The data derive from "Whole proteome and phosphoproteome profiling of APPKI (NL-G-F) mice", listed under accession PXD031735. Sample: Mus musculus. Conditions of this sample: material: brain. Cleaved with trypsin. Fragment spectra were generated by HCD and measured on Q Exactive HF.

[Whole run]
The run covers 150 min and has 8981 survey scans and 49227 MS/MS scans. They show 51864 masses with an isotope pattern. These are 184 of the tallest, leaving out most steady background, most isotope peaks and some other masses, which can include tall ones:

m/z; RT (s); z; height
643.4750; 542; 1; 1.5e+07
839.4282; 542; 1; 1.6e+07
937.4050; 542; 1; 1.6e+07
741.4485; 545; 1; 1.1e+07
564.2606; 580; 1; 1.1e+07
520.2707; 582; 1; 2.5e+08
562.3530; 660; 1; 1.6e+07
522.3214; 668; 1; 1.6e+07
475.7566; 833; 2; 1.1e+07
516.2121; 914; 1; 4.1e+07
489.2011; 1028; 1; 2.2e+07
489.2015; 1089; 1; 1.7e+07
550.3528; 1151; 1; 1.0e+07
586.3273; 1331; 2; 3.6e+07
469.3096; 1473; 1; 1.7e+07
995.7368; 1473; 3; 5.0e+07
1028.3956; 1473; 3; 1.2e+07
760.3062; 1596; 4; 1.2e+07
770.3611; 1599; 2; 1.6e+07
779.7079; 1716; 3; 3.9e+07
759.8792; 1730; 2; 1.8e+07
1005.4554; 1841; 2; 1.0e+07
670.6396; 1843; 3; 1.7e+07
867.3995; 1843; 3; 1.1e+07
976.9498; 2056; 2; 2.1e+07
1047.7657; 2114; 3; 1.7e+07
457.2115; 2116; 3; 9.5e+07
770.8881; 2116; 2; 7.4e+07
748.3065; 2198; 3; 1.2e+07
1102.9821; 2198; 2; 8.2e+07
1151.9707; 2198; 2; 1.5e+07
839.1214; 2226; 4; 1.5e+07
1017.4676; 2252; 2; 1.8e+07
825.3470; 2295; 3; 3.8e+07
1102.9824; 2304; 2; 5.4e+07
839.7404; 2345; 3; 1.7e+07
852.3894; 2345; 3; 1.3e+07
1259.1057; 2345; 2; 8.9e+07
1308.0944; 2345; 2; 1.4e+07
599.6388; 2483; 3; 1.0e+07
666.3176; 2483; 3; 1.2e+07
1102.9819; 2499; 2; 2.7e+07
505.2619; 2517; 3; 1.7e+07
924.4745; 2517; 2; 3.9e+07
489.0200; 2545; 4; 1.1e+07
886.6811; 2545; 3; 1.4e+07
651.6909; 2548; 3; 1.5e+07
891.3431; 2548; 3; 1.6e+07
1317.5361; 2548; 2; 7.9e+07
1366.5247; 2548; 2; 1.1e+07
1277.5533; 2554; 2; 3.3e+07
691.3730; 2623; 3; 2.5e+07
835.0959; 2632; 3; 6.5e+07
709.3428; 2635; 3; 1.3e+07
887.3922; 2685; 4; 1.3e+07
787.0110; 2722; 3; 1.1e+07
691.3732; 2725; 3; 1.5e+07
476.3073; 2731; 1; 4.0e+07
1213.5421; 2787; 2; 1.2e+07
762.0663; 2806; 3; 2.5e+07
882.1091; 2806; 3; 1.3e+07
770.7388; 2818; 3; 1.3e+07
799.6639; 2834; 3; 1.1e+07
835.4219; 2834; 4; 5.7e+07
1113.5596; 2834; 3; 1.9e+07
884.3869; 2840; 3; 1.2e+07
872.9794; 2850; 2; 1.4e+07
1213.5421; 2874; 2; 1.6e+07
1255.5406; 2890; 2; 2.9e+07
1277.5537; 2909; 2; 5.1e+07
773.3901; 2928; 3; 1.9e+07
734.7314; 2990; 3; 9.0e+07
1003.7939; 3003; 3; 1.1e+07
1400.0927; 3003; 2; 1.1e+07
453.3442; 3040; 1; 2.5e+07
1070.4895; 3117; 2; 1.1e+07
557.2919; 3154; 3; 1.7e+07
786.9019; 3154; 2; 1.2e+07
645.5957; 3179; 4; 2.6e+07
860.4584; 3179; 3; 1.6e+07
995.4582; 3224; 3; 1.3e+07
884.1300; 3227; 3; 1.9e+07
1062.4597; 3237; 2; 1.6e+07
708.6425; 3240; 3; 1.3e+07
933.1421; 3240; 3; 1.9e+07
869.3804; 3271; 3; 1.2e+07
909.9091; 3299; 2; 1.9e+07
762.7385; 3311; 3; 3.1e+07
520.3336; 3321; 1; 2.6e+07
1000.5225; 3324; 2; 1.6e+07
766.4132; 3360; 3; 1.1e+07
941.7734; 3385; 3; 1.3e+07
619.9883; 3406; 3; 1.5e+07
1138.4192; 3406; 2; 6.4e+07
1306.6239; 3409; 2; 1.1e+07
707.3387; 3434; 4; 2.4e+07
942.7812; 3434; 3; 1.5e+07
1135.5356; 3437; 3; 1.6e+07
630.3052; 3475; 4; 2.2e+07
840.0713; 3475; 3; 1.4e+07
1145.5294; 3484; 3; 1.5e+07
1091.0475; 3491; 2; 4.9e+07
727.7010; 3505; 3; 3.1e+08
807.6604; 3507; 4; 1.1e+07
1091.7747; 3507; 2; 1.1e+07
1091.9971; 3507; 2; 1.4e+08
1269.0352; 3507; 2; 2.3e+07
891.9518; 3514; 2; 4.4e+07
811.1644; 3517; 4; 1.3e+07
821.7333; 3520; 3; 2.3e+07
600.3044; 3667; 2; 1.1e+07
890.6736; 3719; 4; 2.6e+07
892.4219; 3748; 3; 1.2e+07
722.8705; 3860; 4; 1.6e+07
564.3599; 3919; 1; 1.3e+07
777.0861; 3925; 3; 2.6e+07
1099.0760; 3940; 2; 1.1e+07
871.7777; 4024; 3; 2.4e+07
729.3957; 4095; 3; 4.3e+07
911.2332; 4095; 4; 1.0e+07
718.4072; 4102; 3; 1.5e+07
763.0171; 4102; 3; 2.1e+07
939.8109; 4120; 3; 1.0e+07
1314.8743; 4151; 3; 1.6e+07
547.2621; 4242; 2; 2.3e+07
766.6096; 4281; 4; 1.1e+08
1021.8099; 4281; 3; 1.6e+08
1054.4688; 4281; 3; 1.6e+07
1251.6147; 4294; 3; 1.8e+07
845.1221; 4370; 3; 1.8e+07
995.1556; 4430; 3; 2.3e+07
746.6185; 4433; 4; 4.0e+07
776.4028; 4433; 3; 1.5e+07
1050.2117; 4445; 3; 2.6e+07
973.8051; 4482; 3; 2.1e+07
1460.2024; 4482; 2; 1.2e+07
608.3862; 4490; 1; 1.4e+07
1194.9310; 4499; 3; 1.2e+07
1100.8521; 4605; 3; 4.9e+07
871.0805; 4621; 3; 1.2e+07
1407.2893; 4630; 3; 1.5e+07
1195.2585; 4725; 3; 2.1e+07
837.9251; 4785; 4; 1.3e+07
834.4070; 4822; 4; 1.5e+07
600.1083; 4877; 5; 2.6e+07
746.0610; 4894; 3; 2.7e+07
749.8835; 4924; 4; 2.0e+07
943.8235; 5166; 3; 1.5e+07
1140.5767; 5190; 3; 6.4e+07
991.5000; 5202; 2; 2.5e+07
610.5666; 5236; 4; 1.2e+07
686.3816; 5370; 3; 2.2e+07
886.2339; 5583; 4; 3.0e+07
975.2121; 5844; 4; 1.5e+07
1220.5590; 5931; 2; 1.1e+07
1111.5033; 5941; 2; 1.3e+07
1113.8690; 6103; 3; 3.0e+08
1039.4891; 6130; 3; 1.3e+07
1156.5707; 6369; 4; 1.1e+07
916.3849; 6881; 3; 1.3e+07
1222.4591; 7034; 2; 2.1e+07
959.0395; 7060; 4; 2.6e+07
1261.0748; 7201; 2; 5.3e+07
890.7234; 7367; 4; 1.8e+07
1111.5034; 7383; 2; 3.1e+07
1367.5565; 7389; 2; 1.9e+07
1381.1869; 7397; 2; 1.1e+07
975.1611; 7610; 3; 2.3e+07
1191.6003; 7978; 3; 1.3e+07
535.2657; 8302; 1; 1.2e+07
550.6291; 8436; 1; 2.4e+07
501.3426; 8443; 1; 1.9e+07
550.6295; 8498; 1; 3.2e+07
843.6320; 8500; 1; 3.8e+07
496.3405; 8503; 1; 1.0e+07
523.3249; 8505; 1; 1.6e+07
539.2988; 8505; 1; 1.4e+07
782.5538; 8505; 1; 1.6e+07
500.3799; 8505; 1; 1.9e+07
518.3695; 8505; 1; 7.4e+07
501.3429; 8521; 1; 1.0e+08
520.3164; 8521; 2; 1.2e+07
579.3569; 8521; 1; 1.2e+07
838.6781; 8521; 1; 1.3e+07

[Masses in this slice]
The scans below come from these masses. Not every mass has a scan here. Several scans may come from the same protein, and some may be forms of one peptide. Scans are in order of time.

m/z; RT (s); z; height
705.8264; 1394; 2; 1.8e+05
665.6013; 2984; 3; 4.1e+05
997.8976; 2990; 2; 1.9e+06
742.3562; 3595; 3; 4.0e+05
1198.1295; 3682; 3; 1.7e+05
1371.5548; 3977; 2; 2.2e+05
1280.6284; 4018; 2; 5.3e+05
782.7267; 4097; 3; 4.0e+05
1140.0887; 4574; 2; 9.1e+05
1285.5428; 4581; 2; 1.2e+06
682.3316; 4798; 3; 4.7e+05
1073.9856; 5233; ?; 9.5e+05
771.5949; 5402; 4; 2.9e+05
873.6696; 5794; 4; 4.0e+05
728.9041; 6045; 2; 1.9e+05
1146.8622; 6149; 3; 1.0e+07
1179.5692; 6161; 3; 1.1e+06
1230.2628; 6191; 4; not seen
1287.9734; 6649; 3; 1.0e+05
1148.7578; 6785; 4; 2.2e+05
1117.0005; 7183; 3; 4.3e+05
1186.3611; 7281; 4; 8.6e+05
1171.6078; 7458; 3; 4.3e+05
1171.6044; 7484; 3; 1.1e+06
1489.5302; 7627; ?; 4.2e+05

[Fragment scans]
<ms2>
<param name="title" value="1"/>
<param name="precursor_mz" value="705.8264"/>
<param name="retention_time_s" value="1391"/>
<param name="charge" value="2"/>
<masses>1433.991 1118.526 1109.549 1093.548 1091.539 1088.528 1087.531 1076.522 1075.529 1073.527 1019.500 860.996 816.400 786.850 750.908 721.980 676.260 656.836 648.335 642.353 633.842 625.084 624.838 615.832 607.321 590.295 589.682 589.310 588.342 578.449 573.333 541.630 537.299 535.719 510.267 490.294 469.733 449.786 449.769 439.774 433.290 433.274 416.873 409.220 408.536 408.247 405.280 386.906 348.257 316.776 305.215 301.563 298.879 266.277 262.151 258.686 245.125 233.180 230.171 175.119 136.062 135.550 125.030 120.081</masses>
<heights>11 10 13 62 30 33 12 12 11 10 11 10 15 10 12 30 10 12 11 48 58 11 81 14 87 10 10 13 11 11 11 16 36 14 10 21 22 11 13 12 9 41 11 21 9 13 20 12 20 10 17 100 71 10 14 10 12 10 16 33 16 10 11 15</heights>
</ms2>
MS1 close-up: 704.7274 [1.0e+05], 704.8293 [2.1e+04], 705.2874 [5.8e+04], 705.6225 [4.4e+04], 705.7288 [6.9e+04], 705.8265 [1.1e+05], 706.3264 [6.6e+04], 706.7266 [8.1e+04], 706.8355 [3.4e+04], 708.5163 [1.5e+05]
Fragment ions: {"y1": 175.119, "y2": 262.151, "y3": 409.220, "y4": 510.267, "y5": 607.321, "b1": 433.274, "b2": 490.294, "y2-NH3": 245.125, "y5-H2O": 589.310, "y5-NH3": 590.295, "b3-CH4SO": 573.333, "a1": 405.280, "precursor-H3PO4++": 656.836, "imm F": 120.081, "whole tag": 305.215}
Candidate sequences: {"[TMTpro]-QGM[Oxidation]S[Phospho]PTFSR": "confident, 99%"}

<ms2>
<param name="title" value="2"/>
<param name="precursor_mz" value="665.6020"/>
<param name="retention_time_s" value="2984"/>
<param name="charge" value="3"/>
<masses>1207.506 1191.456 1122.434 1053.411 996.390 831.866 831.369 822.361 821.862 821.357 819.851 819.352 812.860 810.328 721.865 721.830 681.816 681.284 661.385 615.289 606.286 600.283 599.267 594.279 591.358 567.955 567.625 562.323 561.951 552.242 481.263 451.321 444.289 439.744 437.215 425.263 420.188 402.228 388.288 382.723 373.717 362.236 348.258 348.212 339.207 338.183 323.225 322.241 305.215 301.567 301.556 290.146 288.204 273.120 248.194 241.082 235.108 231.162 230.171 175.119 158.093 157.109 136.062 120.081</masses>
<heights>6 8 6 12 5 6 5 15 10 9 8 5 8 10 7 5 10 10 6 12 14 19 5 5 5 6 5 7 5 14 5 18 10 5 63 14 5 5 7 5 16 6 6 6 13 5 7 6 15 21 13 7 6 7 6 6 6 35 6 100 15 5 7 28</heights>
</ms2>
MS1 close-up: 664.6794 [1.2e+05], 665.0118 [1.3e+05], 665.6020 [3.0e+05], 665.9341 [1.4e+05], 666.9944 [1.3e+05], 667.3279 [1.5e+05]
Fragment ions: {"y1": 175.119, "y2": 290.146, "y3": 437.215, "y4": 552.242, "y5": 681.284, "y6": 810.328, "y8": 996.390, "y9": 1053.411, "b1++": 231.162, "y1-H2O": 157.109, "y1-NH3": 158.093, "y2-NH3": 273.120, "y3-NH3": 420.188, "y10-H3PO4": 1122.434, "b2-NH3": 591.358, "b3-H3PO4++": 339.207, "imm F": 120.081, "whole tag": 305.215}
Candidate sequences: {"[TMTpro]-RFS[Phospho]S[Phospho]GGEEEDFDR": "confident, 99%"}

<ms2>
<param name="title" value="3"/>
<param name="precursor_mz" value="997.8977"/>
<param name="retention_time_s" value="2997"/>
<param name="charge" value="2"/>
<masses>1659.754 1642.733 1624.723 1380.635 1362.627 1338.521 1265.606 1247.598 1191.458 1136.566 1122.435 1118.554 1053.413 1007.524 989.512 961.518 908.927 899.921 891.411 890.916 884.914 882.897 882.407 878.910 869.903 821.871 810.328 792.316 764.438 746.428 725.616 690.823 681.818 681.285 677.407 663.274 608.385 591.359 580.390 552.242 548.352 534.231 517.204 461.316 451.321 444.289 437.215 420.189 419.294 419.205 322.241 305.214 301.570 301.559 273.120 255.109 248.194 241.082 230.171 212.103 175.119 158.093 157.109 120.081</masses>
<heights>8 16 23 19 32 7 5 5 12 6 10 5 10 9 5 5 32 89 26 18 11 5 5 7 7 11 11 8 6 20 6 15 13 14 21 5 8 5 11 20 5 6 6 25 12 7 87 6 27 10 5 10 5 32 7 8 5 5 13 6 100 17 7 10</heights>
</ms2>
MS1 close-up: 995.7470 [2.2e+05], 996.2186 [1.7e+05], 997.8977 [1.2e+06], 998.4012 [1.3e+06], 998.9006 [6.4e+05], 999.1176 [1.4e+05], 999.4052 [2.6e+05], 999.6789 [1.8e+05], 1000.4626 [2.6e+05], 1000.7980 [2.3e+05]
The same neutral mass as scan 2, at another charge and at about the same time. The peaks in common include that scan's y1, y3, y4, y5, y6 and y9.
Fragment ions: {"y1": 175.119, "y3": 437.215, "y4": 552.242, "y5": 681.285, "y6": 810.328, "y9": 1053.413, "b1": 461.316, "b2": 608.385, "y1-H2O": 157.109, "y1-NH3": 158.093, "y2-NH3": 273.120, "y3-H2O": 419.205, "y3-NH3": 420.189, "y4-H2O": 534.231, "y5-H2O": 663.274, "y6-H2O": 792.316, "y10-H3PO4": 1122.435, "b2-NH3": 591.359, "b3-H3PO4": 677.407, "a2": 580.390, "imm F": 120.081, "whole tag": 305.214}
Candidate sequences: {"[TMTpro]-RFS[Phospho]S[Phospho]GGEEEDFDR": "confident, 99%"}

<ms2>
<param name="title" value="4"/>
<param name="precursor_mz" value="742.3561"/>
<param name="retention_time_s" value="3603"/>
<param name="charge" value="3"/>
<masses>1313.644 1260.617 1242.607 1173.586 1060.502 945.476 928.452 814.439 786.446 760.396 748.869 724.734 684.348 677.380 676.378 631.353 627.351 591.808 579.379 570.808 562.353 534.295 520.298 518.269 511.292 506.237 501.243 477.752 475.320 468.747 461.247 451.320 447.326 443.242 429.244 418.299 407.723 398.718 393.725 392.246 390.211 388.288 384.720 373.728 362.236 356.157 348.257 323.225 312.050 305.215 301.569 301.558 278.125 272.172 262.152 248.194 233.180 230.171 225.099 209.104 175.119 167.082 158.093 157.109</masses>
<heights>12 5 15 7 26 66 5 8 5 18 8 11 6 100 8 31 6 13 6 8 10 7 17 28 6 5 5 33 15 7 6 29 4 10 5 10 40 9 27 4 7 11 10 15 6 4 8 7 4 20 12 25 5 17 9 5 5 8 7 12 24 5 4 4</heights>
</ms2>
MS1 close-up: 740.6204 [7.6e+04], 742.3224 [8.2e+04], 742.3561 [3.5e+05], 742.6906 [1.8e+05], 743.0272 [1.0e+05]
Fragment ions: {"y1": 175.119, "y2": 262.152, "y3": 390.211, "y4": 461.247, "y5": 518.269, "y6": 631.353, "y7": 760.396, "y9": 945.476, "y10": 1060.502, "y11": 1173.586, "b1": 362.236, "b2": 475.320, "b3": 562.353, "b4": 677.380, "b5": 814.439, "b5++": 407.723, "b6++": 443.242, "y1-H2O": 157.109, "y1-NH3": 158.093, "y5-NH3": 501.243, "y9-NH3": 928.452, "y12-H3PO4": 1242.607, "y13-H3PO4": 1313.644, "b5-H2O++": 398.718, "b7-H3PO4++": 477.752, "b8-H3PO4++": 534.295, "b9-H3PO4++": 591.808, "b11-H3PO4++": 684.348, "b12-H3PO4++": 748.869, "a2": 447.326, "a5": 786.446, "HA internal": 209.104, "whole tag": 305.215}
Candidate sequences: {"[TMTpro]-GLSDHAS[Phospho]LDGQELGAQSR": "confident, 99%"}

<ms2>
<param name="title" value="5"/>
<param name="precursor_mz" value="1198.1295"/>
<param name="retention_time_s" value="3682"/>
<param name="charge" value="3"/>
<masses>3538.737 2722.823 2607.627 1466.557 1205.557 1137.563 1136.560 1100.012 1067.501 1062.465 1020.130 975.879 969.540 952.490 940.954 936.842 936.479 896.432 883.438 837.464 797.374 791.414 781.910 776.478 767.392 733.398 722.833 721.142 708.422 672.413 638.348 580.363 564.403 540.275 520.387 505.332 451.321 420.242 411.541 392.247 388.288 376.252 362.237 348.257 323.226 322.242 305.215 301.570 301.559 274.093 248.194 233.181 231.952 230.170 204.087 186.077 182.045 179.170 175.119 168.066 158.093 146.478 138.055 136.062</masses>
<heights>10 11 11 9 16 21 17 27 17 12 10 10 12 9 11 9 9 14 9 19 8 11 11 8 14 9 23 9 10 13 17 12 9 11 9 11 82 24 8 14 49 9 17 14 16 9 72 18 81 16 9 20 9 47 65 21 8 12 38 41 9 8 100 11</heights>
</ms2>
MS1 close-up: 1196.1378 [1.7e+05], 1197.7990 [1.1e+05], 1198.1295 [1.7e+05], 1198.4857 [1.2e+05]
Fragment ions: none made
Candidate sequences: unidentified

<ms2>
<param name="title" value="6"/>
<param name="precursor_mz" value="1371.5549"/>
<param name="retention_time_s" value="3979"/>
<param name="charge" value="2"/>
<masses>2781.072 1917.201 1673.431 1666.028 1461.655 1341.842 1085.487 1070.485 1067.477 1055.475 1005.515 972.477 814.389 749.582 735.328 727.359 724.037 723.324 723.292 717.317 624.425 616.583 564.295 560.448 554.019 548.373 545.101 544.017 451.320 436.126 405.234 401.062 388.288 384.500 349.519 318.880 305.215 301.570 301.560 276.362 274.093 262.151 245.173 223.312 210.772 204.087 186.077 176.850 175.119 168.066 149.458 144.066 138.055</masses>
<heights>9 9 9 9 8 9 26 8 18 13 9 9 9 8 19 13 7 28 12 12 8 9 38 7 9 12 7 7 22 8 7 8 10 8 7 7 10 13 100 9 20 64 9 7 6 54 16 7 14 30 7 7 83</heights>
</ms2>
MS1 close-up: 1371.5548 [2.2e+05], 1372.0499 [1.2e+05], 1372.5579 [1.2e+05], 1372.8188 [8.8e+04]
Fragment ions: {"y1": 175.119, "y2": 262.151, "y7": 735.328, "b3": 564.295, "b4": 727.359, "b5": 814.389, "y7-H2O": 717.317, "y11-H2O": 1085.487, "whole tag": 305.215}
Candidate sequences: {"[TMTpro]-GSDYSWS[Phospho]Y[Phospho]QTPPSSPSSSN[Deamidated]SR": "leaning, 80%"}

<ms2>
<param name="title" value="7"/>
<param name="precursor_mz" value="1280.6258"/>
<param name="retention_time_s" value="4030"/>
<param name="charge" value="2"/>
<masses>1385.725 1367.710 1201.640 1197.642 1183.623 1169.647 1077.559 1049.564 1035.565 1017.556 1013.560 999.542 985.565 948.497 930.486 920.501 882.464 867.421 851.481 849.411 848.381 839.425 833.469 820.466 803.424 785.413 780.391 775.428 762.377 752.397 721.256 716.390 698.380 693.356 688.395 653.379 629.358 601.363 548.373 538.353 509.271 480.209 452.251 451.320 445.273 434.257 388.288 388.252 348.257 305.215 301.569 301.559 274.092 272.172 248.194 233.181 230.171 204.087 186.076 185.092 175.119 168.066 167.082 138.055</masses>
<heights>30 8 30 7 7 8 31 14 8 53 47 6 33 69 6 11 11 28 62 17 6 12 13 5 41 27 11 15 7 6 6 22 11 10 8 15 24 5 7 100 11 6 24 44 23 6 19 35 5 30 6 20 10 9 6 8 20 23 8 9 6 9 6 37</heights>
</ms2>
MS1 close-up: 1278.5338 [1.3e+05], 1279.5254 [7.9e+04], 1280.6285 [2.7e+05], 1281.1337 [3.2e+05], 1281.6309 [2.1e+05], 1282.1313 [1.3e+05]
Fragment ions: {"y1": 451.320, "y2": 538.353, "y3": 653.379, "y5": 851.481, "b1": 452.251, "b2": 509.271, "b4": 693.356, "b5": 780.391, "b6": 867.421, "b8": 1077.559, "y5-H2O": 833.469, "y6-H3PO4": 920.501, "y7-H3PO4": 1017.556, "y9-H3PO4": 1201.640, "y11-H3PO4": 1385.725, "b2-CH4SO": 445.273, "b4-CH4SO": 629.358, "b5-CH4SO": 716.390, "b5-H2O": 762.377, "b6-CH4SO": 803.424, "b6-H2O": 849.411, "b8-CH4SO": 1013.560, "b10-CH4SO": 1197.642, "a5": 752.397, "a6": 839.425, "a8": 1049.564, "PS-H2O internal": 167.082, "PS internal": 185.092, "whole tag": 305.215}
Candidate sequences: {"[TMTpro]-M[Oxidation]GPSSSPIPSPSPS[Phospho]PTDSK[TMTpro]": "fairly confident, 85%", "[TMTpro]-M[Oxidation]GPSSSPIPSPS[Phospho]PSPTDSK[TMTpro]": "doubtful, 10%"}
The site of the modification is ambiguous.

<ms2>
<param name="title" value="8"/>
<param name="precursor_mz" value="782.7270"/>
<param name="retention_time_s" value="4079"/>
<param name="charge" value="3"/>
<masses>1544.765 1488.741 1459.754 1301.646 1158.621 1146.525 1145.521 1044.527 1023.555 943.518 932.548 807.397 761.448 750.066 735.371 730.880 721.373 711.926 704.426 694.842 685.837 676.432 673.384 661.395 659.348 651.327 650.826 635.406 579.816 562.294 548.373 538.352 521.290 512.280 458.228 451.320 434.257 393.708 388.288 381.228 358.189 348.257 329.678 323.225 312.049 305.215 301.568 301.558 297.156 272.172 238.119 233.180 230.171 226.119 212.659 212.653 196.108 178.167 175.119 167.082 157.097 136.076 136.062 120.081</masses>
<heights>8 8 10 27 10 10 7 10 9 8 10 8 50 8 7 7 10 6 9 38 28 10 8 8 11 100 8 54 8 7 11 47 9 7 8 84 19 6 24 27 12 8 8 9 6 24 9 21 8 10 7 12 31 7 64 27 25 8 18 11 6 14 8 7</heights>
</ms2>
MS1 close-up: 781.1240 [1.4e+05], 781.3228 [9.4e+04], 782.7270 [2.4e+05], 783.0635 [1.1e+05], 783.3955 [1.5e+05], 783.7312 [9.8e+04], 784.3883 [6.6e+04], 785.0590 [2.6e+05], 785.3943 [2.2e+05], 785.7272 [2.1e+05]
Fragment ions: {"y1": 451.320, "y2": 538.352, "y3": 635.406, "b3": 661.395, "b7": 1023.555, "b7++": 512.280, "b9": 1301.646, "b9++": 651.327, "b10++": 694.842, "b12": 1544.765, "y4-H3PO4": 704.426, "y5-H3PO4": 761.448, "y5-H3PO4++": 381.228, "b10-H2O++": 685.837, "b11-H2O++": 735.371, "b13-H3PO4++": 807.397, "precursor-H3PO4+++": 750.066, "VG internal": 157.097, "imm F": 120.081, "imm Y": 136.076, "whole tag": 305.215}
Candidate sequences: {"[TMTpro]-RAETFGGYDSVGS[Phospho]PSK[TMTpro]": "confident, 98%"}

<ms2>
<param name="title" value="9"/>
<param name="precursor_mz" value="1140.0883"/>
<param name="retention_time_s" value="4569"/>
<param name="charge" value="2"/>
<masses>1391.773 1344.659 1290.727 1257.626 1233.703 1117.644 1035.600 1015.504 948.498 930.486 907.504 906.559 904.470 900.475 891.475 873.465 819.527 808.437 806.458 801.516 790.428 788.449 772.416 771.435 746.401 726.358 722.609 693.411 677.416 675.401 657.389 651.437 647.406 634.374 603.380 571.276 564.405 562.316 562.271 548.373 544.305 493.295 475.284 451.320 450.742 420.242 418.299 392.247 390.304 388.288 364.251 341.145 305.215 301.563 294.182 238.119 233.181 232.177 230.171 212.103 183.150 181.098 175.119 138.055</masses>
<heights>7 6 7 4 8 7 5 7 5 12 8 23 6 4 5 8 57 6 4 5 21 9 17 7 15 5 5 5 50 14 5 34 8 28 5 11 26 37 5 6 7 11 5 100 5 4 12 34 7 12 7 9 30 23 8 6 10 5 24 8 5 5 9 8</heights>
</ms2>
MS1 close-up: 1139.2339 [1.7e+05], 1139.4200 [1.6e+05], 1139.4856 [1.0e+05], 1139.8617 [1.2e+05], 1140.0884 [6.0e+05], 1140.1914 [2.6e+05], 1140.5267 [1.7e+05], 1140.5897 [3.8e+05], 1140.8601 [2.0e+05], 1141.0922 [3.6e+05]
Fragment ions: {"y1": 451.320, "y2": 564.405, "y3": 651.437, "y5": 819.527, "y6": 906.559, "y7": 1035.600, "y9": 1233.703, "y10": 1290.727, "b1": 392.247, "b2": 493.295, "b4": 693.411, "b5": 808.437, "y5-H2O": 801.516, "b2-H2O": 475.284, "b3-H2O": 562.316, "b4-H2O": 675.401, "b5-H2O": 790.428, "b6-H3PO4": 891.475, "b7-H3PO4": 948.498, "a1": 364.251, "whole tag": 305.215}
Candidate sequences: {"[TMTpro]-STSIDT[Phospho]GPTESPASLK[TMTpro]": "tentative, 55%", "[TMTpro]-STS[Phospho]IDTGPTESPASLK[TMTpro]": "tentative, 45%"}
The site of the modification is ambiguous.

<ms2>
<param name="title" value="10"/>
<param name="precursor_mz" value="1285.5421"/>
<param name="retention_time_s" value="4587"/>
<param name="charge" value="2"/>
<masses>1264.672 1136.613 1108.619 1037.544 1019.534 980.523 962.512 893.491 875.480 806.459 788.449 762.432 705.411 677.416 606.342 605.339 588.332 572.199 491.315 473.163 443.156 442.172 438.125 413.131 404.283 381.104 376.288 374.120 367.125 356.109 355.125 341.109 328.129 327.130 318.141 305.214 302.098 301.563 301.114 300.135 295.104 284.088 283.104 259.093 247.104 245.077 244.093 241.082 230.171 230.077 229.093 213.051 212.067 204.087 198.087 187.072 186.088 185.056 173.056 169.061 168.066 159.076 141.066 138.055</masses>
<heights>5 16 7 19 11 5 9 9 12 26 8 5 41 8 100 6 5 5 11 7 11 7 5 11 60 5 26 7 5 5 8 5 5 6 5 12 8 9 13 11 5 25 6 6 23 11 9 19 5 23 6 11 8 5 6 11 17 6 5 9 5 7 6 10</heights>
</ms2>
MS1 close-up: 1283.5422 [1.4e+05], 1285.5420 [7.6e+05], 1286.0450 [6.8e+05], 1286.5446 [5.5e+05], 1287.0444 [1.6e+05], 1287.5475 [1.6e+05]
Fragment ions: {"y2": 247.104, "y3": 318.141, "b1": 404.283, "b2": 491.315, "b3": 606.342, "b4": 705.411, "b5": 806.459, "b6": 893.491, "b7": 980.523, "b8": 1037.544, "b9": 1136.613, "b10": 1264.672, "y2-H2O": 229.093, "y2-NH3": 230.077, "y3-NH3": 301.114, "y5-NH3": 473.163, "b3-H2O": 588.332, "b5-H2O": 788.449, "b6-H2O": 875.480, "b7-H2O": 962.512, "b8-H2O": 1019.534, "a1": 376.288, "a4": 677.416, "a9": 1108.619, "EG-CO internal": 159.076, "EG-H2O internal": 169.061, "GD internal": 173.056, "AN internal": 186.088, "EG internal": 187.072, "EE-H2O internal": 241.082, "GDA internal": 244.093, "DE internal": 245.077, "EE internal": 259.093, "EGD-H2O internal": 284.088, "EGD internal": 302.098, "DEE-H2O internal": 356.109, "DEE internal": 374.120, "whole tag": 305.214}
Candidate sequences: {"[TMTpro]-VSDVTSSGVQS[Phospho]FDEEEGDANN": "confident, 99%"}

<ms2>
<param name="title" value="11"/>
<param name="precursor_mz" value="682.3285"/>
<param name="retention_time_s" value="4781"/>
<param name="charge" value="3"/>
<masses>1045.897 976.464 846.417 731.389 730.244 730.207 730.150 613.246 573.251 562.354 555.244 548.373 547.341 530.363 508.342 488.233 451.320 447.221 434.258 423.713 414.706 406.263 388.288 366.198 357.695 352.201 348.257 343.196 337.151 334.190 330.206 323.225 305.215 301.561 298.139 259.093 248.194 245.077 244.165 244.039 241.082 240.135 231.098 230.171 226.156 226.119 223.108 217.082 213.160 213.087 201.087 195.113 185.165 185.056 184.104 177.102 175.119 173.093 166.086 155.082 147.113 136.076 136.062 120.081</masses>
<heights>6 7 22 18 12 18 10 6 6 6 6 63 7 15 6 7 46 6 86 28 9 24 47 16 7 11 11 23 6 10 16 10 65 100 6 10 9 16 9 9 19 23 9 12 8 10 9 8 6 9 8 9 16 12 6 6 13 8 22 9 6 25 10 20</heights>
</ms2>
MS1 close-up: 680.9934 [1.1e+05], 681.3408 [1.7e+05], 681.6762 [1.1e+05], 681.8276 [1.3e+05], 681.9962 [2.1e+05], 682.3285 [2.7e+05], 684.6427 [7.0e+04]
Fragment ions: {"y1": 451.320, "y3": 731.389, "y3++": 366.198, "y4++": 423.713, "y5++": 488.233, "b5": 846.417, "y3-NH3++": 357.695, "y4-H2O++": 414.706, "imm F": 120.081}
Candidate sequences: {"[TMTpro]-FGIS[Phospho]GSHEDLS[Phospho]K[TMTpro]": "tentative, 45%", "[TMTpro]-FGISGS[Phospho]HEDLS[Phospho]K[TMTpro]": "tentative, 45%"}
The site of the modification is ambiguous.

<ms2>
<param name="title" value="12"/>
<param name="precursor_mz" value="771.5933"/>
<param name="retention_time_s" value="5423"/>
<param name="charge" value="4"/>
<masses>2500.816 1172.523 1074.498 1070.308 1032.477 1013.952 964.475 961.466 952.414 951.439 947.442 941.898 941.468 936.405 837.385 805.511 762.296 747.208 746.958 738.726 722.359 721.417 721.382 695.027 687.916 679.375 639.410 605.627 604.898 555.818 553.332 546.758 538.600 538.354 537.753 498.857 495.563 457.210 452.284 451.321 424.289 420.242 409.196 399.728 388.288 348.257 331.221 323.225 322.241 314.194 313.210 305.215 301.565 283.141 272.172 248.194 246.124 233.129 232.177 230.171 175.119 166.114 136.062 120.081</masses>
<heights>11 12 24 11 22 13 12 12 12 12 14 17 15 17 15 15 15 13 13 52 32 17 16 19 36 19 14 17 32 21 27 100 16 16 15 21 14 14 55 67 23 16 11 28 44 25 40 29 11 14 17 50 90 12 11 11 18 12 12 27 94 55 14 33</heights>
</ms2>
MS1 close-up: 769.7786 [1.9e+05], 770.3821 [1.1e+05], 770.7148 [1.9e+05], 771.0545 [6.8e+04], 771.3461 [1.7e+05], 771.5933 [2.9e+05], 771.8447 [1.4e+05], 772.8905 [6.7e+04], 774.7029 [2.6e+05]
Fragment ions: {"y1": 175.119, "y2": 331.221, "y2++": 166.114, "y9++": 546.758, "y13+++": 538.600, "b1": 452.284, "b2": 553.332, "y2-H2O": 313.210, "y2-NH3": 314.194, "y9-H2O": 1074.498, "y9-H2O++": 537.753, "y17-NH3++": 1013.952, "b4-H3PO4": 679.375, "b6-H3PO4": 941.468, "a1": 424.289, "HRD internal": 409.196, "imm F": 120.081, "whole tag": 305.215}
Candidate sequences: {"[TMTpro]-FTGS[Phospho]FDDDAEIHRDPYGEEADRR isolated at M+1": "fairly confident, 90%"}

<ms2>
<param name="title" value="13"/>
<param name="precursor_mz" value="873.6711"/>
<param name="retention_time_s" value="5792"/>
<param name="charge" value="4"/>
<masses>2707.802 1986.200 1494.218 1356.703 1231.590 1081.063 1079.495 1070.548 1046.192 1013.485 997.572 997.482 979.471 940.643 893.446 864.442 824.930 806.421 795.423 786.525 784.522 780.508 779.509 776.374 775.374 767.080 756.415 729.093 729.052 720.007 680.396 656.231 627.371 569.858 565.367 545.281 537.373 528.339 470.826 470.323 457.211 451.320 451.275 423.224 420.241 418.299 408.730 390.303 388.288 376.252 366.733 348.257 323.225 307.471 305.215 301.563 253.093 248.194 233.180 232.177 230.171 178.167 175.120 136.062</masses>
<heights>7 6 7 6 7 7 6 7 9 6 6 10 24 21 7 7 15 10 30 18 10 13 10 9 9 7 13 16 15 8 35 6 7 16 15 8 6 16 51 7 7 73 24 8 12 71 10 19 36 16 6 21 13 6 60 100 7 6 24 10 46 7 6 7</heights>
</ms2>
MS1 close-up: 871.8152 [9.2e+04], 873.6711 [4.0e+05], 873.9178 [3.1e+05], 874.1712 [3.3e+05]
Fragment ions: {"y1": 451.320, "y3": 940.643, "y3++": 470.826, "y4++": 528.339, "b1": 418.299, "b2": 565.367, "b3": 680.396, "b4": 795.423, "y5-H3PO4++": 569.858, "y6-H3PO4++": 627.371, "y8-H3PO4++": 756.415, "b5-H3PO4": 864.442, "b6-H3PO4": 979.471, "b13-H3PO4++": 1079.495, "a1": 390.303, "a2": 537.373, "DEK[TMTpro]E internal": 806.421, "whole tag": 305.215}
Candidate sequences: {"[TMTpro]-LFDDS[Phospho]DEK[TMTpro]EDEEDT[Phospho]DGK[TMTpro]K[TMTpro]": "confident, 99%"}

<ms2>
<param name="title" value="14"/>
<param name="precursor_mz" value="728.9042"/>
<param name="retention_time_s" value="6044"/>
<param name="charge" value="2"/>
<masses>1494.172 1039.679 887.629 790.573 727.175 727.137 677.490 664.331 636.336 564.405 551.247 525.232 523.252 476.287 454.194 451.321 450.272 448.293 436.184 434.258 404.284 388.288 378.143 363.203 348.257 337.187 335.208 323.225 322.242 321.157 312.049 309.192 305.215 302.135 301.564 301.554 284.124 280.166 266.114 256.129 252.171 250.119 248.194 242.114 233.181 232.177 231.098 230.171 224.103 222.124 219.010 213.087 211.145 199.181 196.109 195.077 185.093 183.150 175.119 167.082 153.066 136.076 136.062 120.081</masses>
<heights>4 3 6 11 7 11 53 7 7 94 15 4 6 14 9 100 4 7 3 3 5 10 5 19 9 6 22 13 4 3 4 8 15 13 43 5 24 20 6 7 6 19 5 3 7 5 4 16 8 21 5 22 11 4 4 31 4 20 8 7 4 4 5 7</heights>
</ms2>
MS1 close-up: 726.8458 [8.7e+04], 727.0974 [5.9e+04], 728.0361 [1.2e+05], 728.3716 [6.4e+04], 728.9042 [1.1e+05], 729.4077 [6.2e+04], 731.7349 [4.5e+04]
Fragment ions: {"y1": 451.321, "y2": 564.405, "y3": 677.490, "y4": 790.573, "y5": 887.629, "b2": 231.098, "b3": 302.135, "b2-H2O": 213.087, "b3-H2O": 284.124, "S[Phospho]PI internal": 378.143, "whole tag": 305.215}
Candidate sequences: {"[Acetyl]-TSATS[Phospho]PIILK[TMTpro]": "leaning, 80%", "[Acetyl]-TSAT[Phospho]SPIILK[TMTpro]": "doubtful, 20%"}
The site of the modification is ambiguous.

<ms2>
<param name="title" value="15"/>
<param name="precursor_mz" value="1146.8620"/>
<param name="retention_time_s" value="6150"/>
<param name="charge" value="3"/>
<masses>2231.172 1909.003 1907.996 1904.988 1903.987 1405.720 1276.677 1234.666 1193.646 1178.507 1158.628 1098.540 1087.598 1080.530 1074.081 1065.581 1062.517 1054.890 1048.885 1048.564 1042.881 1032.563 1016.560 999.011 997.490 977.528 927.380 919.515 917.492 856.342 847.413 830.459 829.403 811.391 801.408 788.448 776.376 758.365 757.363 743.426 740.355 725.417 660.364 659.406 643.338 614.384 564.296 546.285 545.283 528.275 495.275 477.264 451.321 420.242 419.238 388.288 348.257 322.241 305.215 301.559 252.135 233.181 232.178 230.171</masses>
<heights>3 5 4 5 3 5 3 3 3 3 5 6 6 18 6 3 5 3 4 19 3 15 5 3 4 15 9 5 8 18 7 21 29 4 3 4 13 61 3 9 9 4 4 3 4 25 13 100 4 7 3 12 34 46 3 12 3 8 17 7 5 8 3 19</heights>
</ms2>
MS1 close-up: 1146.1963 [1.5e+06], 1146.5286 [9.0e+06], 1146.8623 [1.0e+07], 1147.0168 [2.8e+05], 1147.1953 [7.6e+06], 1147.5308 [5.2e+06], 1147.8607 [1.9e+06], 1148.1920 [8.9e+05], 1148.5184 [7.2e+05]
Fragment ions: {"y1": 451.321, "y2": 614.384, "y3": 743.426, "y6": 1087.598, "y3-H2O": 725.417, "b7-H2O": 1098.540, "whole tag": 305.215}
Candidate sequences: {"[TMTpro]-T[Phospho]PSADLFHYDSM[Oxidation]NAVNWGMREYK[TMTpro] isolated at M+2": "doubtful, 15%", "[TMTpro]-TPSADLFHYDS[Phospho]M[Oxidation]N[Deamidated]AVNWGMREYK[TMTpro] isolated at M+1": "doubtful, 10%", "[TMTpro]-TPSADLFHY[Phospho]DSM[Oxidation]NAVNWGMREYK[TMTpro] isolated at M+2": "doubtful, 5%"}

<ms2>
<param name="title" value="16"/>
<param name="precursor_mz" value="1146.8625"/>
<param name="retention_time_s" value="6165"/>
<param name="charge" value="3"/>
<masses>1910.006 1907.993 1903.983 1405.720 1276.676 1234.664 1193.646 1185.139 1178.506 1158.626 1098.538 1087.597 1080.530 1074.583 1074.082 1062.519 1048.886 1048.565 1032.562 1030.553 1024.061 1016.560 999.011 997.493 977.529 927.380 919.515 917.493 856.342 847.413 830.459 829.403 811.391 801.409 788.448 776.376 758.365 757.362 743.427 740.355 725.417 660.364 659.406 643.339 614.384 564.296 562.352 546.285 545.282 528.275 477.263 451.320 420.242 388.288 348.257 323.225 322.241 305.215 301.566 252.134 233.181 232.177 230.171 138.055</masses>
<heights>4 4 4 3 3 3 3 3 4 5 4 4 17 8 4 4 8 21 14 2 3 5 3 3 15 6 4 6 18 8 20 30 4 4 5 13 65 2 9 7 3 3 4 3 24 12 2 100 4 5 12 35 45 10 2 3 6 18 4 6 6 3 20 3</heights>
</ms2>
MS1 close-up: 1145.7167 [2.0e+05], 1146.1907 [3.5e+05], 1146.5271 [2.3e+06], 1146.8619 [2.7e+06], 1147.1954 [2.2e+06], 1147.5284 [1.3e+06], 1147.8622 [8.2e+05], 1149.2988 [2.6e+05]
Fragment ions: {"y1": 451.320, "y2": 614.384, "y3": 743.427, "y6": 1087.597, "y3-H2O": 725.417, "whole tag": 305.215}
Candidate sequences: {"[TMTpro]-T[Phospho]PSADLFHYDSM[Oxidation]NAVNWGMREYK[TMTpro] isolated at M+2": "doubtful, 25%", "[TMTpro]-TPSADLFHYDS[Phospho]M[Oxidation]N[Deamidated]AVNWGMREYK[TMTpro] isolated at M+1": "doubtful, 15%", "[TMTpro]-TPSADLFHY[Phospho]DSM[Oxidation]NAVNWGMREYK[TMTpro] isolated at M+2": "doubtful, 10%", "[TMTpro]-TPS[Phospho]ADLFHYDSM[Oxidation]NAVNWGMREYK[TMTpro] isolated at M+2": "doubtful, 5%"}

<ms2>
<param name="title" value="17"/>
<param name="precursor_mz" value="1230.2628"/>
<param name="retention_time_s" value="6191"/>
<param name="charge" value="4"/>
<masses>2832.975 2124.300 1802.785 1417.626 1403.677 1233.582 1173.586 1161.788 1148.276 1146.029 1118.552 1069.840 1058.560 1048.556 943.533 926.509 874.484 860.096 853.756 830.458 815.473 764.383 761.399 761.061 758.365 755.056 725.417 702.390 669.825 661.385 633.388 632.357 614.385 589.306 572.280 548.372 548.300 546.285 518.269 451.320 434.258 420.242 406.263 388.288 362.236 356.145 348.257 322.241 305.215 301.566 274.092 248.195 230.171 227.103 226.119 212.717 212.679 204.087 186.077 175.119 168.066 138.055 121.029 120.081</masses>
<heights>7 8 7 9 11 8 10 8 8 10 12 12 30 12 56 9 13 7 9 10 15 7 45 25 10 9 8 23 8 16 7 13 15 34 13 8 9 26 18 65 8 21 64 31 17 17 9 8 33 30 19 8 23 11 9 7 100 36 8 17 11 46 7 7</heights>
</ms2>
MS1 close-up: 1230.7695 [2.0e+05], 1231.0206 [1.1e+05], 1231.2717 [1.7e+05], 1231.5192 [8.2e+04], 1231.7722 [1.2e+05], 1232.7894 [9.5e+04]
Fragment ions: {"y1": 175.119, "y5": 518.269, "y6": 589.306, "y7": 702.390, "y8": 815.473, "y9": 943.533, "y10": 1058.560, "y11": 1173.586, "y13": 1403.677, "b1": 406.263, "b3": 632.357, "b4": 761.399, "b5": 874.484, "b7": 1118.552, "b8": 1233.582, "y6-NH3": 572.280, "y9-NH3": 926.509, "b10-H3PO4": 1417.626, "PEE internal": 356.145, "imm F": 120.081, "whole tag": 305.215}
Candidate sequences: {"[TMTpro]-TPEELEDDS[Phospho]DFEQEDYDVRS[Phospho]RTS[Phospho]VQTEDDQLIAGQSAR": "doubtful, 15%", "[TMTpro]-TPEELEDDS[Phospho]DFEQEDYDVRSRT[Phospho]S[Phospho]VQTEDDQLIAGQSAR": "doubtful, 10%", "[TMTpro]-TPEELEDDS[Phospho]DFEQEDY[Phospho]DVRSRTS[Phospho]VQTEDDQLIAGQSAR": "doubtful, 10%", "[TMTpro]-TPEELEDDS[Phospho]DFEQEDYDVRS[Phospho]RT[Phospho]SVQTEDDQLIAGQSAR": "doubtful, 10%"}
The site of the modification is ambiguous.

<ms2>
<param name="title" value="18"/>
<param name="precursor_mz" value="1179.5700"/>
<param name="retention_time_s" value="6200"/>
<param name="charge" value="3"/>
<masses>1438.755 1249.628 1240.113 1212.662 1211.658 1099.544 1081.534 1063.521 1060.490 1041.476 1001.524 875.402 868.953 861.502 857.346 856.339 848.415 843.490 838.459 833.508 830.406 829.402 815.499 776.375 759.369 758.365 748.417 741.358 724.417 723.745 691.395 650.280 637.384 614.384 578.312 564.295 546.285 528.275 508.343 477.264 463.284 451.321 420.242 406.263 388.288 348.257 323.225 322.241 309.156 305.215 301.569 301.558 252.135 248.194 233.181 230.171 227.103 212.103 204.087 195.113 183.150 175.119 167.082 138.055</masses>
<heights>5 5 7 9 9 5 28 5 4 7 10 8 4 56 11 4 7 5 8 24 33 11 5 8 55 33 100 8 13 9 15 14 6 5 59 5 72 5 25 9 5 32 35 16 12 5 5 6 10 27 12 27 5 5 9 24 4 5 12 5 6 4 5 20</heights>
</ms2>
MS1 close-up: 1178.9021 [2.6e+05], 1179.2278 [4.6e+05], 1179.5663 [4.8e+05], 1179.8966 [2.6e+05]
Fragment ions: {"y1": 451.321, "y2": 508.343, "y3": 637.384, "y4": 724.417, "y5": 838.459, "y6": 1001.524, "y8": 1211.658, "b1": 406.263, "b2": 463.284, "b3": 578.312, "b4": 691.395, "b5": 748.417, "b6": 861.502, "b6-H2O": 843.490, "a6": 833.508, "PPN internal": 309.156, "PPNPED internal": 650.280, "whole tag": 305.215, "y8 iso1": 1212.662}
Candidate sequences: {"[TMTpro]-TGDLGIPPNPEDRS[Phospho]PS[Phospho]PEPIYNSEGK[TMTpro] isolated at M+2": "confident, 98%"}

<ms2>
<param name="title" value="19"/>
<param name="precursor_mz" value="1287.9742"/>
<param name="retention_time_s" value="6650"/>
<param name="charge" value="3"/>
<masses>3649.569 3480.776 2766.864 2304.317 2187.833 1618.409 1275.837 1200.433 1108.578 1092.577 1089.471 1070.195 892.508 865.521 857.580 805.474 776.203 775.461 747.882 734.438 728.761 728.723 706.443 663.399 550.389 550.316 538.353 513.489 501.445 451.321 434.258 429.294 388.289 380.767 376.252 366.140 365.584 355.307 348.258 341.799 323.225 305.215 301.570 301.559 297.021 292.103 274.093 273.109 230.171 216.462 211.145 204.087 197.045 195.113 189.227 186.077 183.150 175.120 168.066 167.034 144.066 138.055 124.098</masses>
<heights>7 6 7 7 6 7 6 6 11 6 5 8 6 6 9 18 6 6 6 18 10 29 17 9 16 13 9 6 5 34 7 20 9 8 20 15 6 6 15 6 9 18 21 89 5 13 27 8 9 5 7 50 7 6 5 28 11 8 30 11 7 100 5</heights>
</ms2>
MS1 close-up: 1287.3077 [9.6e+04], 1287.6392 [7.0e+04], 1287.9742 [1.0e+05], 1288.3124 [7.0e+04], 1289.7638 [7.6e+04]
Fragment ions: {"y1": 451.321, "y2": 538.353, "y4": 706.443, "b1": 376.252, "b3": 550.316, "b4": 663.399, "b5": 734.438, "b6": 805.474, "b7": 892.508, "b9": 1108.578, "y5-H3PO4": 775.461, "a1": 348.258, "whole tag": 305.215}
Candidate sequences: {"[TMTpro]-ASSLAASESPASALPTGIPEAEPRS[Phospho]PQS[Phospho]PASK[TMTpro] isolated at M+2": "leaning, 70%", "[TMTpro]-ASSLAASESPAS[Phospho]ALPTGIPEAEPRSPQS[Phospho]PASK[TMTpro] isolated at M+2": "doubtful, 10%", "[TMTpro]-ASSLAASESPASALPT[Phospho]GIPEAEPRSPQS[Phospho]PASK[TMTpro] isolated at M+2": "doubtful, 5%"}
The site of the modification is ambiguous.

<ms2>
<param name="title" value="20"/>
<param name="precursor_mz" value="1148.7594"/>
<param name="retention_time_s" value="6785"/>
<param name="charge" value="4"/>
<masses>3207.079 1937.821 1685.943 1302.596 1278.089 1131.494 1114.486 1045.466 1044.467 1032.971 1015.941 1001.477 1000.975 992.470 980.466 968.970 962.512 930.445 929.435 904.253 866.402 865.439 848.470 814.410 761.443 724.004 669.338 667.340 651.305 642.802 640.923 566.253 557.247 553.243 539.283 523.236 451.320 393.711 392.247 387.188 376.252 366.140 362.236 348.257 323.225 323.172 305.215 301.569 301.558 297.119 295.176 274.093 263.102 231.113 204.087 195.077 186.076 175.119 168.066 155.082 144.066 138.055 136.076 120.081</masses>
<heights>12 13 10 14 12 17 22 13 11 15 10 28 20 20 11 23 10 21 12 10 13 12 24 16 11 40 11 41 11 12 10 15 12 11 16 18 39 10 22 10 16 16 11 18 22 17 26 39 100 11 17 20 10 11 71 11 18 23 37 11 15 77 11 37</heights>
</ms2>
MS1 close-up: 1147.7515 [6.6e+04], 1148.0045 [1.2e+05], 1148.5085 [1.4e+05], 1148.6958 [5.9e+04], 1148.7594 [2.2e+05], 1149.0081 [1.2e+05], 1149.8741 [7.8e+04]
Fragment ions: none made
Candidate sequences: unassigned

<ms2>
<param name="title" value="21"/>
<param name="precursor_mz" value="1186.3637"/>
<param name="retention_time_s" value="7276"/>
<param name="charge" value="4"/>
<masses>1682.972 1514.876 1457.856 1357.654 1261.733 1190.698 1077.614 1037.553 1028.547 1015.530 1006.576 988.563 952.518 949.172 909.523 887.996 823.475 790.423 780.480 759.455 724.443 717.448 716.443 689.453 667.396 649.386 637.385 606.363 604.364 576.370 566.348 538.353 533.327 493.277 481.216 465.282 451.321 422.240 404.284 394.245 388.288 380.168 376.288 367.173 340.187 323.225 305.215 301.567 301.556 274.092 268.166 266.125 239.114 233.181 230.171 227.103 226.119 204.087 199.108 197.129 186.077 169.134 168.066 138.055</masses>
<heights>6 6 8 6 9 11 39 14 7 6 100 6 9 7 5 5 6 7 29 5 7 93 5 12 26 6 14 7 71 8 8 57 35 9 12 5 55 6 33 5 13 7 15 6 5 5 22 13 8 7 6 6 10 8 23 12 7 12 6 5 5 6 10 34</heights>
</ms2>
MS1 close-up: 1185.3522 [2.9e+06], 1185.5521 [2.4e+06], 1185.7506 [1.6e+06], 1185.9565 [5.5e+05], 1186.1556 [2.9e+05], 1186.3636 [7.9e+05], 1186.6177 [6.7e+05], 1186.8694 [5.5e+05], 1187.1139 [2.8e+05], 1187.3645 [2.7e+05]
Fragment ions: {"y1": 451.321, "y2": 538.353, "y3": 667.396, "y4": 780.480, "y5": 909.523, "y6": 1006.576, "y7": 1077.614, "y8": 1190.698, "y9": 1261.733, "y11": 1457.856, "y12": 1514.876, "y14": 1682.972, "b1": 404.284, "b2": 533.327, "b3": 604.364, "b4": 717.448, "b8++": 724.443, "y3-H2O": 649.386, "y6-H2O": 988.563, "b10-H3PO4++": 823.475, "b11-H3PO4++": 887.996, "b12-H3PO4++": 952.518, "a1": 376.288, "a3": 576.370, "a4": 689.453, "PV-CO internal": 169.134, "PV internal": 197.129, "PE-CO internal": 199.108, "PAG internal": 226.119, "PE internal": 227.103, "TH internal": 239.114, "HQ internal": 266.125, "PVA internal": 268.166, "PEL internal": 340.187, "THQ internal": 367.173, "HQN internal": 380.168, "PAGPV internal": 422.240, "THQN internal": 481.216, "PAGPVA internal": 493.277, "whole tag": 305.215}
Candidate sequences: {"[TMTpro]-VEAIPNSK[TMTpro]S[Phospho]EEETS[Phospho]PLVTHQNPAGPVAIAPELESK[TMTpro] isolated at M+1": "tentative, 55%", "[TMTpro]-VEAIPNS[Phospho]K[TMTpro]SEEETS[Phospho]PLVTHQNPAGPVAIAPELESK[TMTpro] isolated at M+1": "doubtful, 15%", "[TMTpro]-VEAIPNSK[TMTpro]S[Phospho]EEETSPLVT[Phospho]HQNPAGPVAIAPELESK[TMTpro] isolated at M+1": "doubtful, 10%", "[TMTpro]-VEAIPNSK[TMTpro]S[Phospho]EEET[Phospho]SPLVTHQNPAGPVAIAPELESK[TMTpro] isolated at M+1": "doubtful, 10%"}
The site of the modification is ambiguous.

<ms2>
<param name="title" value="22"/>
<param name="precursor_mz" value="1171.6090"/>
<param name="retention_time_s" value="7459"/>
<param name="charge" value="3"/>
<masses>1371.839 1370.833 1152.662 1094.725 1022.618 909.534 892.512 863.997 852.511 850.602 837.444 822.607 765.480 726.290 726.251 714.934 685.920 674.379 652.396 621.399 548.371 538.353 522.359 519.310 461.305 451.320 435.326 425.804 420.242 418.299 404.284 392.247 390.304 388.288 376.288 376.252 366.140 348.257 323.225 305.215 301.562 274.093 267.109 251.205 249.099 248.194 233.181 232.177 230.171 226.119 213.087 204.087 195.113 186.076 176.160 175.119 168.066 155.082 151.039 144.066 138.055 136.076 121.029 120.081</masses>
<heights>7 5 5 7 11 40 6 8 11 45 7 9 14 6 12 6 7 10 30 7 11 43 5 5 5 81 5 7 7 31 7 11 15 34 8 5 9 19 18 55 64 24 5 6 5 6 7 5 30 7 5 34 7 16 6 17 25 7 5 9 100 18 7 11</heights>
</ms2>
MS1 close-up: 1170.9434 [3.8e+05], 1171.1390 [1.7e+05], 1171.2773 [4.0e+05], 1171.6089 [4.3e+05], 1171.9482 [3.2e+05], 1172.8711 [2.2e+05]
Fragment ions: {"y1": 451.320, "y2": 538.353, "y3": 652.396, "y4": 765.480, "y5": 852.511, "y6": 909.534, "y7": 1022.618, "b1": 418.299, "b2": 850.602, "b2++": 425.804, "b4": 1094.725, "b5++": 621.399, "b6": 1370.833, "b6++": 685.920, "y6-NH3": 892.512, "a1": 390.304, "a2": 822.607, "imm F": 120.081, "whole tag": 305.215, "b6 iso1": 1371.839}
Candidate sequences: {"[TMTpro]-LK[TMTpro]PFFEGM[Oxidation]S[Phospho]QSSSQTEIGSLNSK[TMTpro] isolated at M+2": "doubtful, 20%", "[TMTpro]-LK[TMTpro]PFFEGM[Oxidation]SQSSSQT[Phospho]EIGSLNSK[TMTpro] isolated at M+2": "doubtful, 20%", "[TMTpro]-LK[TMTpro]PFFEGM[Oxidation]SQS[Phospho]SSQTEIGSLNSK[TMTpro] isolated at M+2": "doubtful, 20%", "[TMTpro]-LK[TMTpro]PFFEGM[Oxidation]SQSS[Phospho]SQTEIGSLNSK[TMTpro] isolated at M+2": "doubtful, 20%"}
The site of the modification is ambiguous.

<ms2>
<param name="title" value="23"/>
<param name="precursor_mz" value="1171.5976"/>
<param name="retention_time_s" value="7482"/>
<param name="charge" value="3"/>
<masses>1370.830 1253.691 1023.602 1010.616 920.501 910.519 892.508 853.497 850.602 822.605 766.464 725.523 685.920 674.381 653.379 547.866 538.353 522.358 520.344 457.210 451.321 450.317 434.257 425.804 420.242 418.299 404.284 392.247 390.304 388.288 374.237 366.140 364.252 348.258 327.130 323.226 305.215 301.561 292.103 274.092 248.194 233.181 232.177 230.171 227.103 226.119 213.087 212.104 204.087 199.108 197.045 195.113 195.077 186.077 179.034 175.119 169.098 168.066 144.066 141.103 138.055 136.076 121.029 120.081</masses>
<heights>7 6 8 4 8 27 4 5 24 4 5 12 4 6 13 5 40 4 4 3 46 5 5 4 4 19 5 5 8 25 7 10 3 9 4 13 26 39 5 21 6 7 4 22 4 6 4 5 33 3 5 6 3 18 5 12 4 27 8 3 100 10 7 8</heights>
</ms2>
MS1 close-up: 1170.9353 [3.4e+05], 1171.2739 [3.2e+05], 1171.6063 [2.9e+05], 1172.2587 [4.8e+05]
Fragment ions: {"y1": 451.321, "y2": 538.353, "y3": 653.379, "y4": 766.464, "y5": 853.497, "y6": 910.519, "y7": 1023.602, "y9": 1253.691, "b1": 418.299, "b2": 850.602, "b2++": 425.804, "b4++": 547.866, "b6": 1370.830, "b6++": 685.920, "y2-H2O": 520.344, "y6-H2O": 892.508, "a1": 390.304, "a2": 822.605, "imm F": 120.081, "whole tag": 305.215}
Candidate sequences: {"[TMTpro]-LK[TMTpro]PFFEGM[Oxidation]S[Phospho]QSSSQTEIGSLN[Deamidated]SK[TMTpro] isolated at M+1": "tentative, 55%"}

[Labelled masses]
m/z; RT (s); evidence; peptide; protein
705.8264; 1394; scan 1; [TMTpro]-QGM[Oxidation]S[Phospho]PTFSR; Ablim3
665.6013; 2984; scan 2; [TMTpro]-RFS[Phospho]S[Phospho]GGEEEDFDR; Ablim3
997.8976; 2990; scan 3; [TMTpro]-RFS[Phospho]S[Phospho]GGEEEDFDR; Ablim3
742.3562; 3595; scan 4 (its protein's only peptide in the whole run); [TMTpro]-GLSDHAS[Phospho]LDGQELGAQSR; Sh3bp5l (rests on one peptide)
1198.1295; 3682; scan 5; unknown; -
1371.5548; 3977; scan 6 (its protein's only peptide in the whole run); [TMTpro]-GSDYSWS[Phospho]Y[Phospho]QTPPSSPSSSN[Deamidated]SR (uncertain); Mtss2, if the peptide is right (rests on one peptide)
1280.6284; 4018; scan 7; [TMTpro]-M[Oxidation]GPSSSPIPSPSPS[Phospho]PTDSK[TMTpro] (site uncertain); Prkcg
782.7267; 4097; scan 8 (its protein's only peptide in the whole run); [TMTpro]-RAETFGGYDSVGS[Phospho]PSK[TMTpro]; Arhgef18 (rests on one peptide)
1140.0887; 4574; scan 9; [TMTpro]-STSIDT[Phospho]GPTESPASLK[TMTpro] (site uncertain); Itsn1
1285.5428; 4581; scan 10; [TMTpro]-VSDVTSSGVQS[Phospho]FDEEEGDANN; Fam131b
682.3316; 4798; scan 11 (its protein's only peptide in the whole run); [TMTpro]-FGIS[Phospho]GSHEDLS[Phospho]K[TMTpro] (site uncertain); Trpc6 (rests on one peptide)
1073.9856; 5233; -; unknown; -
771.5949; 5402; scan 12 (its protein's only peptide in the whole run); [TMTpro]-FTGS[Phospho]FDDDAEIHRDPYGEEADRR isolated at M+1; Sec16a (rests on one peptide)
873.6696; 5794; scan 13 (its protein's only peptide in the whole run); [TMTpro]-LFDDS[Phospho]DEK[TMTpro]EDEEDT[Phospho]DGK[TMTpro]K[TMTpro]; Htatsf1 (rests on one peptide)
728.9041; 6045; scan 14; [Acetyl]-TSATS[Phospho]PIILK[TMTpro] (site uncertain); Ctnna2
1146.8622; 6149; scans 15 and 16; [TMTpro]-T[Phospho]PSADLFHYDSM[Oxidation]NAVNWGMREYK[TMTpro] isolated at M+2 (only a guess); Ablim3, if the peptide is right
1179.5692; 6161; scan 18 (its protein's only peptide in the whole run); [TMTpro]-TGDLGIPPNPEDRS[Phospho]PS[Phospho]PEPIYNSEGK[TMTpro] isolated at M+2; Sf1 (rests on one peptide)
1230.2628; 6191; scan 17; [TMTpro]-TPEELEDDS[Phospho]DFEQEDYDVRS[Phospho]RTS[Phospho]VQTEDDQLIAGQSAR (only a guess); Ctnna2, if the peptide is right
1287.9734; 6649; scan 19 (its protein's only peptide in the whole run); [TMTpro]-ASSLAASESPASALPTGIPEAEPRS[Phospho]PQS[Phospho]PASK[TMTpro] isolated at M+2 (site uncertain); Nhsl3 (rests on one peptide)
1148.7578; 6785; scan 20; unknown; -
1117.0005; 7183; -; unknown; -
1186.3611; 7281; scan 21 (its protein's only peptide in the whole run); [TMTpro]-VEAIPNSK[TMTpro]S[Phospho]EEETS[Phospho]PLVTHQNPAGPVAIAPELESK[TMTpro] isolated at M+1 (site uncertain); Slc1a4 (rests on one peptide)
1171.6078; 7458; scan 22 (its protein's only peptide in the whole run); [TMTpro]-LK[TMTpro]PFFEGM[Oxidation]S[Phospho]QSSSQTEIGSLNSK[TMTpro] isolated at M+2 (only a guess); Pacs1, if the peptide is right (rests on one peptide)
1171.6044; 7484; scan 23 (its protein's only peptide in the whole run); [TMTpro]-LK[TMTpro]PFFEGM[Oxidation]S[Phospho]QSSSQTEIGSLN[Deamidated]SK[TMTpro] isolated at M+1 (uncertain); Pacs1, if the peptide is right (rests on one peptide)
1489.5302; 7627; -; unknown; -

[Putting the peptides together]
- Scans 1, 2 and 3: 2 peptides of Actin-binding LIM protein 3 (Ablim3, Q69ZX8). These scans cover residues 385-393 and 500-512 of its 682 residues. Scans 15 and 16 may belong here too.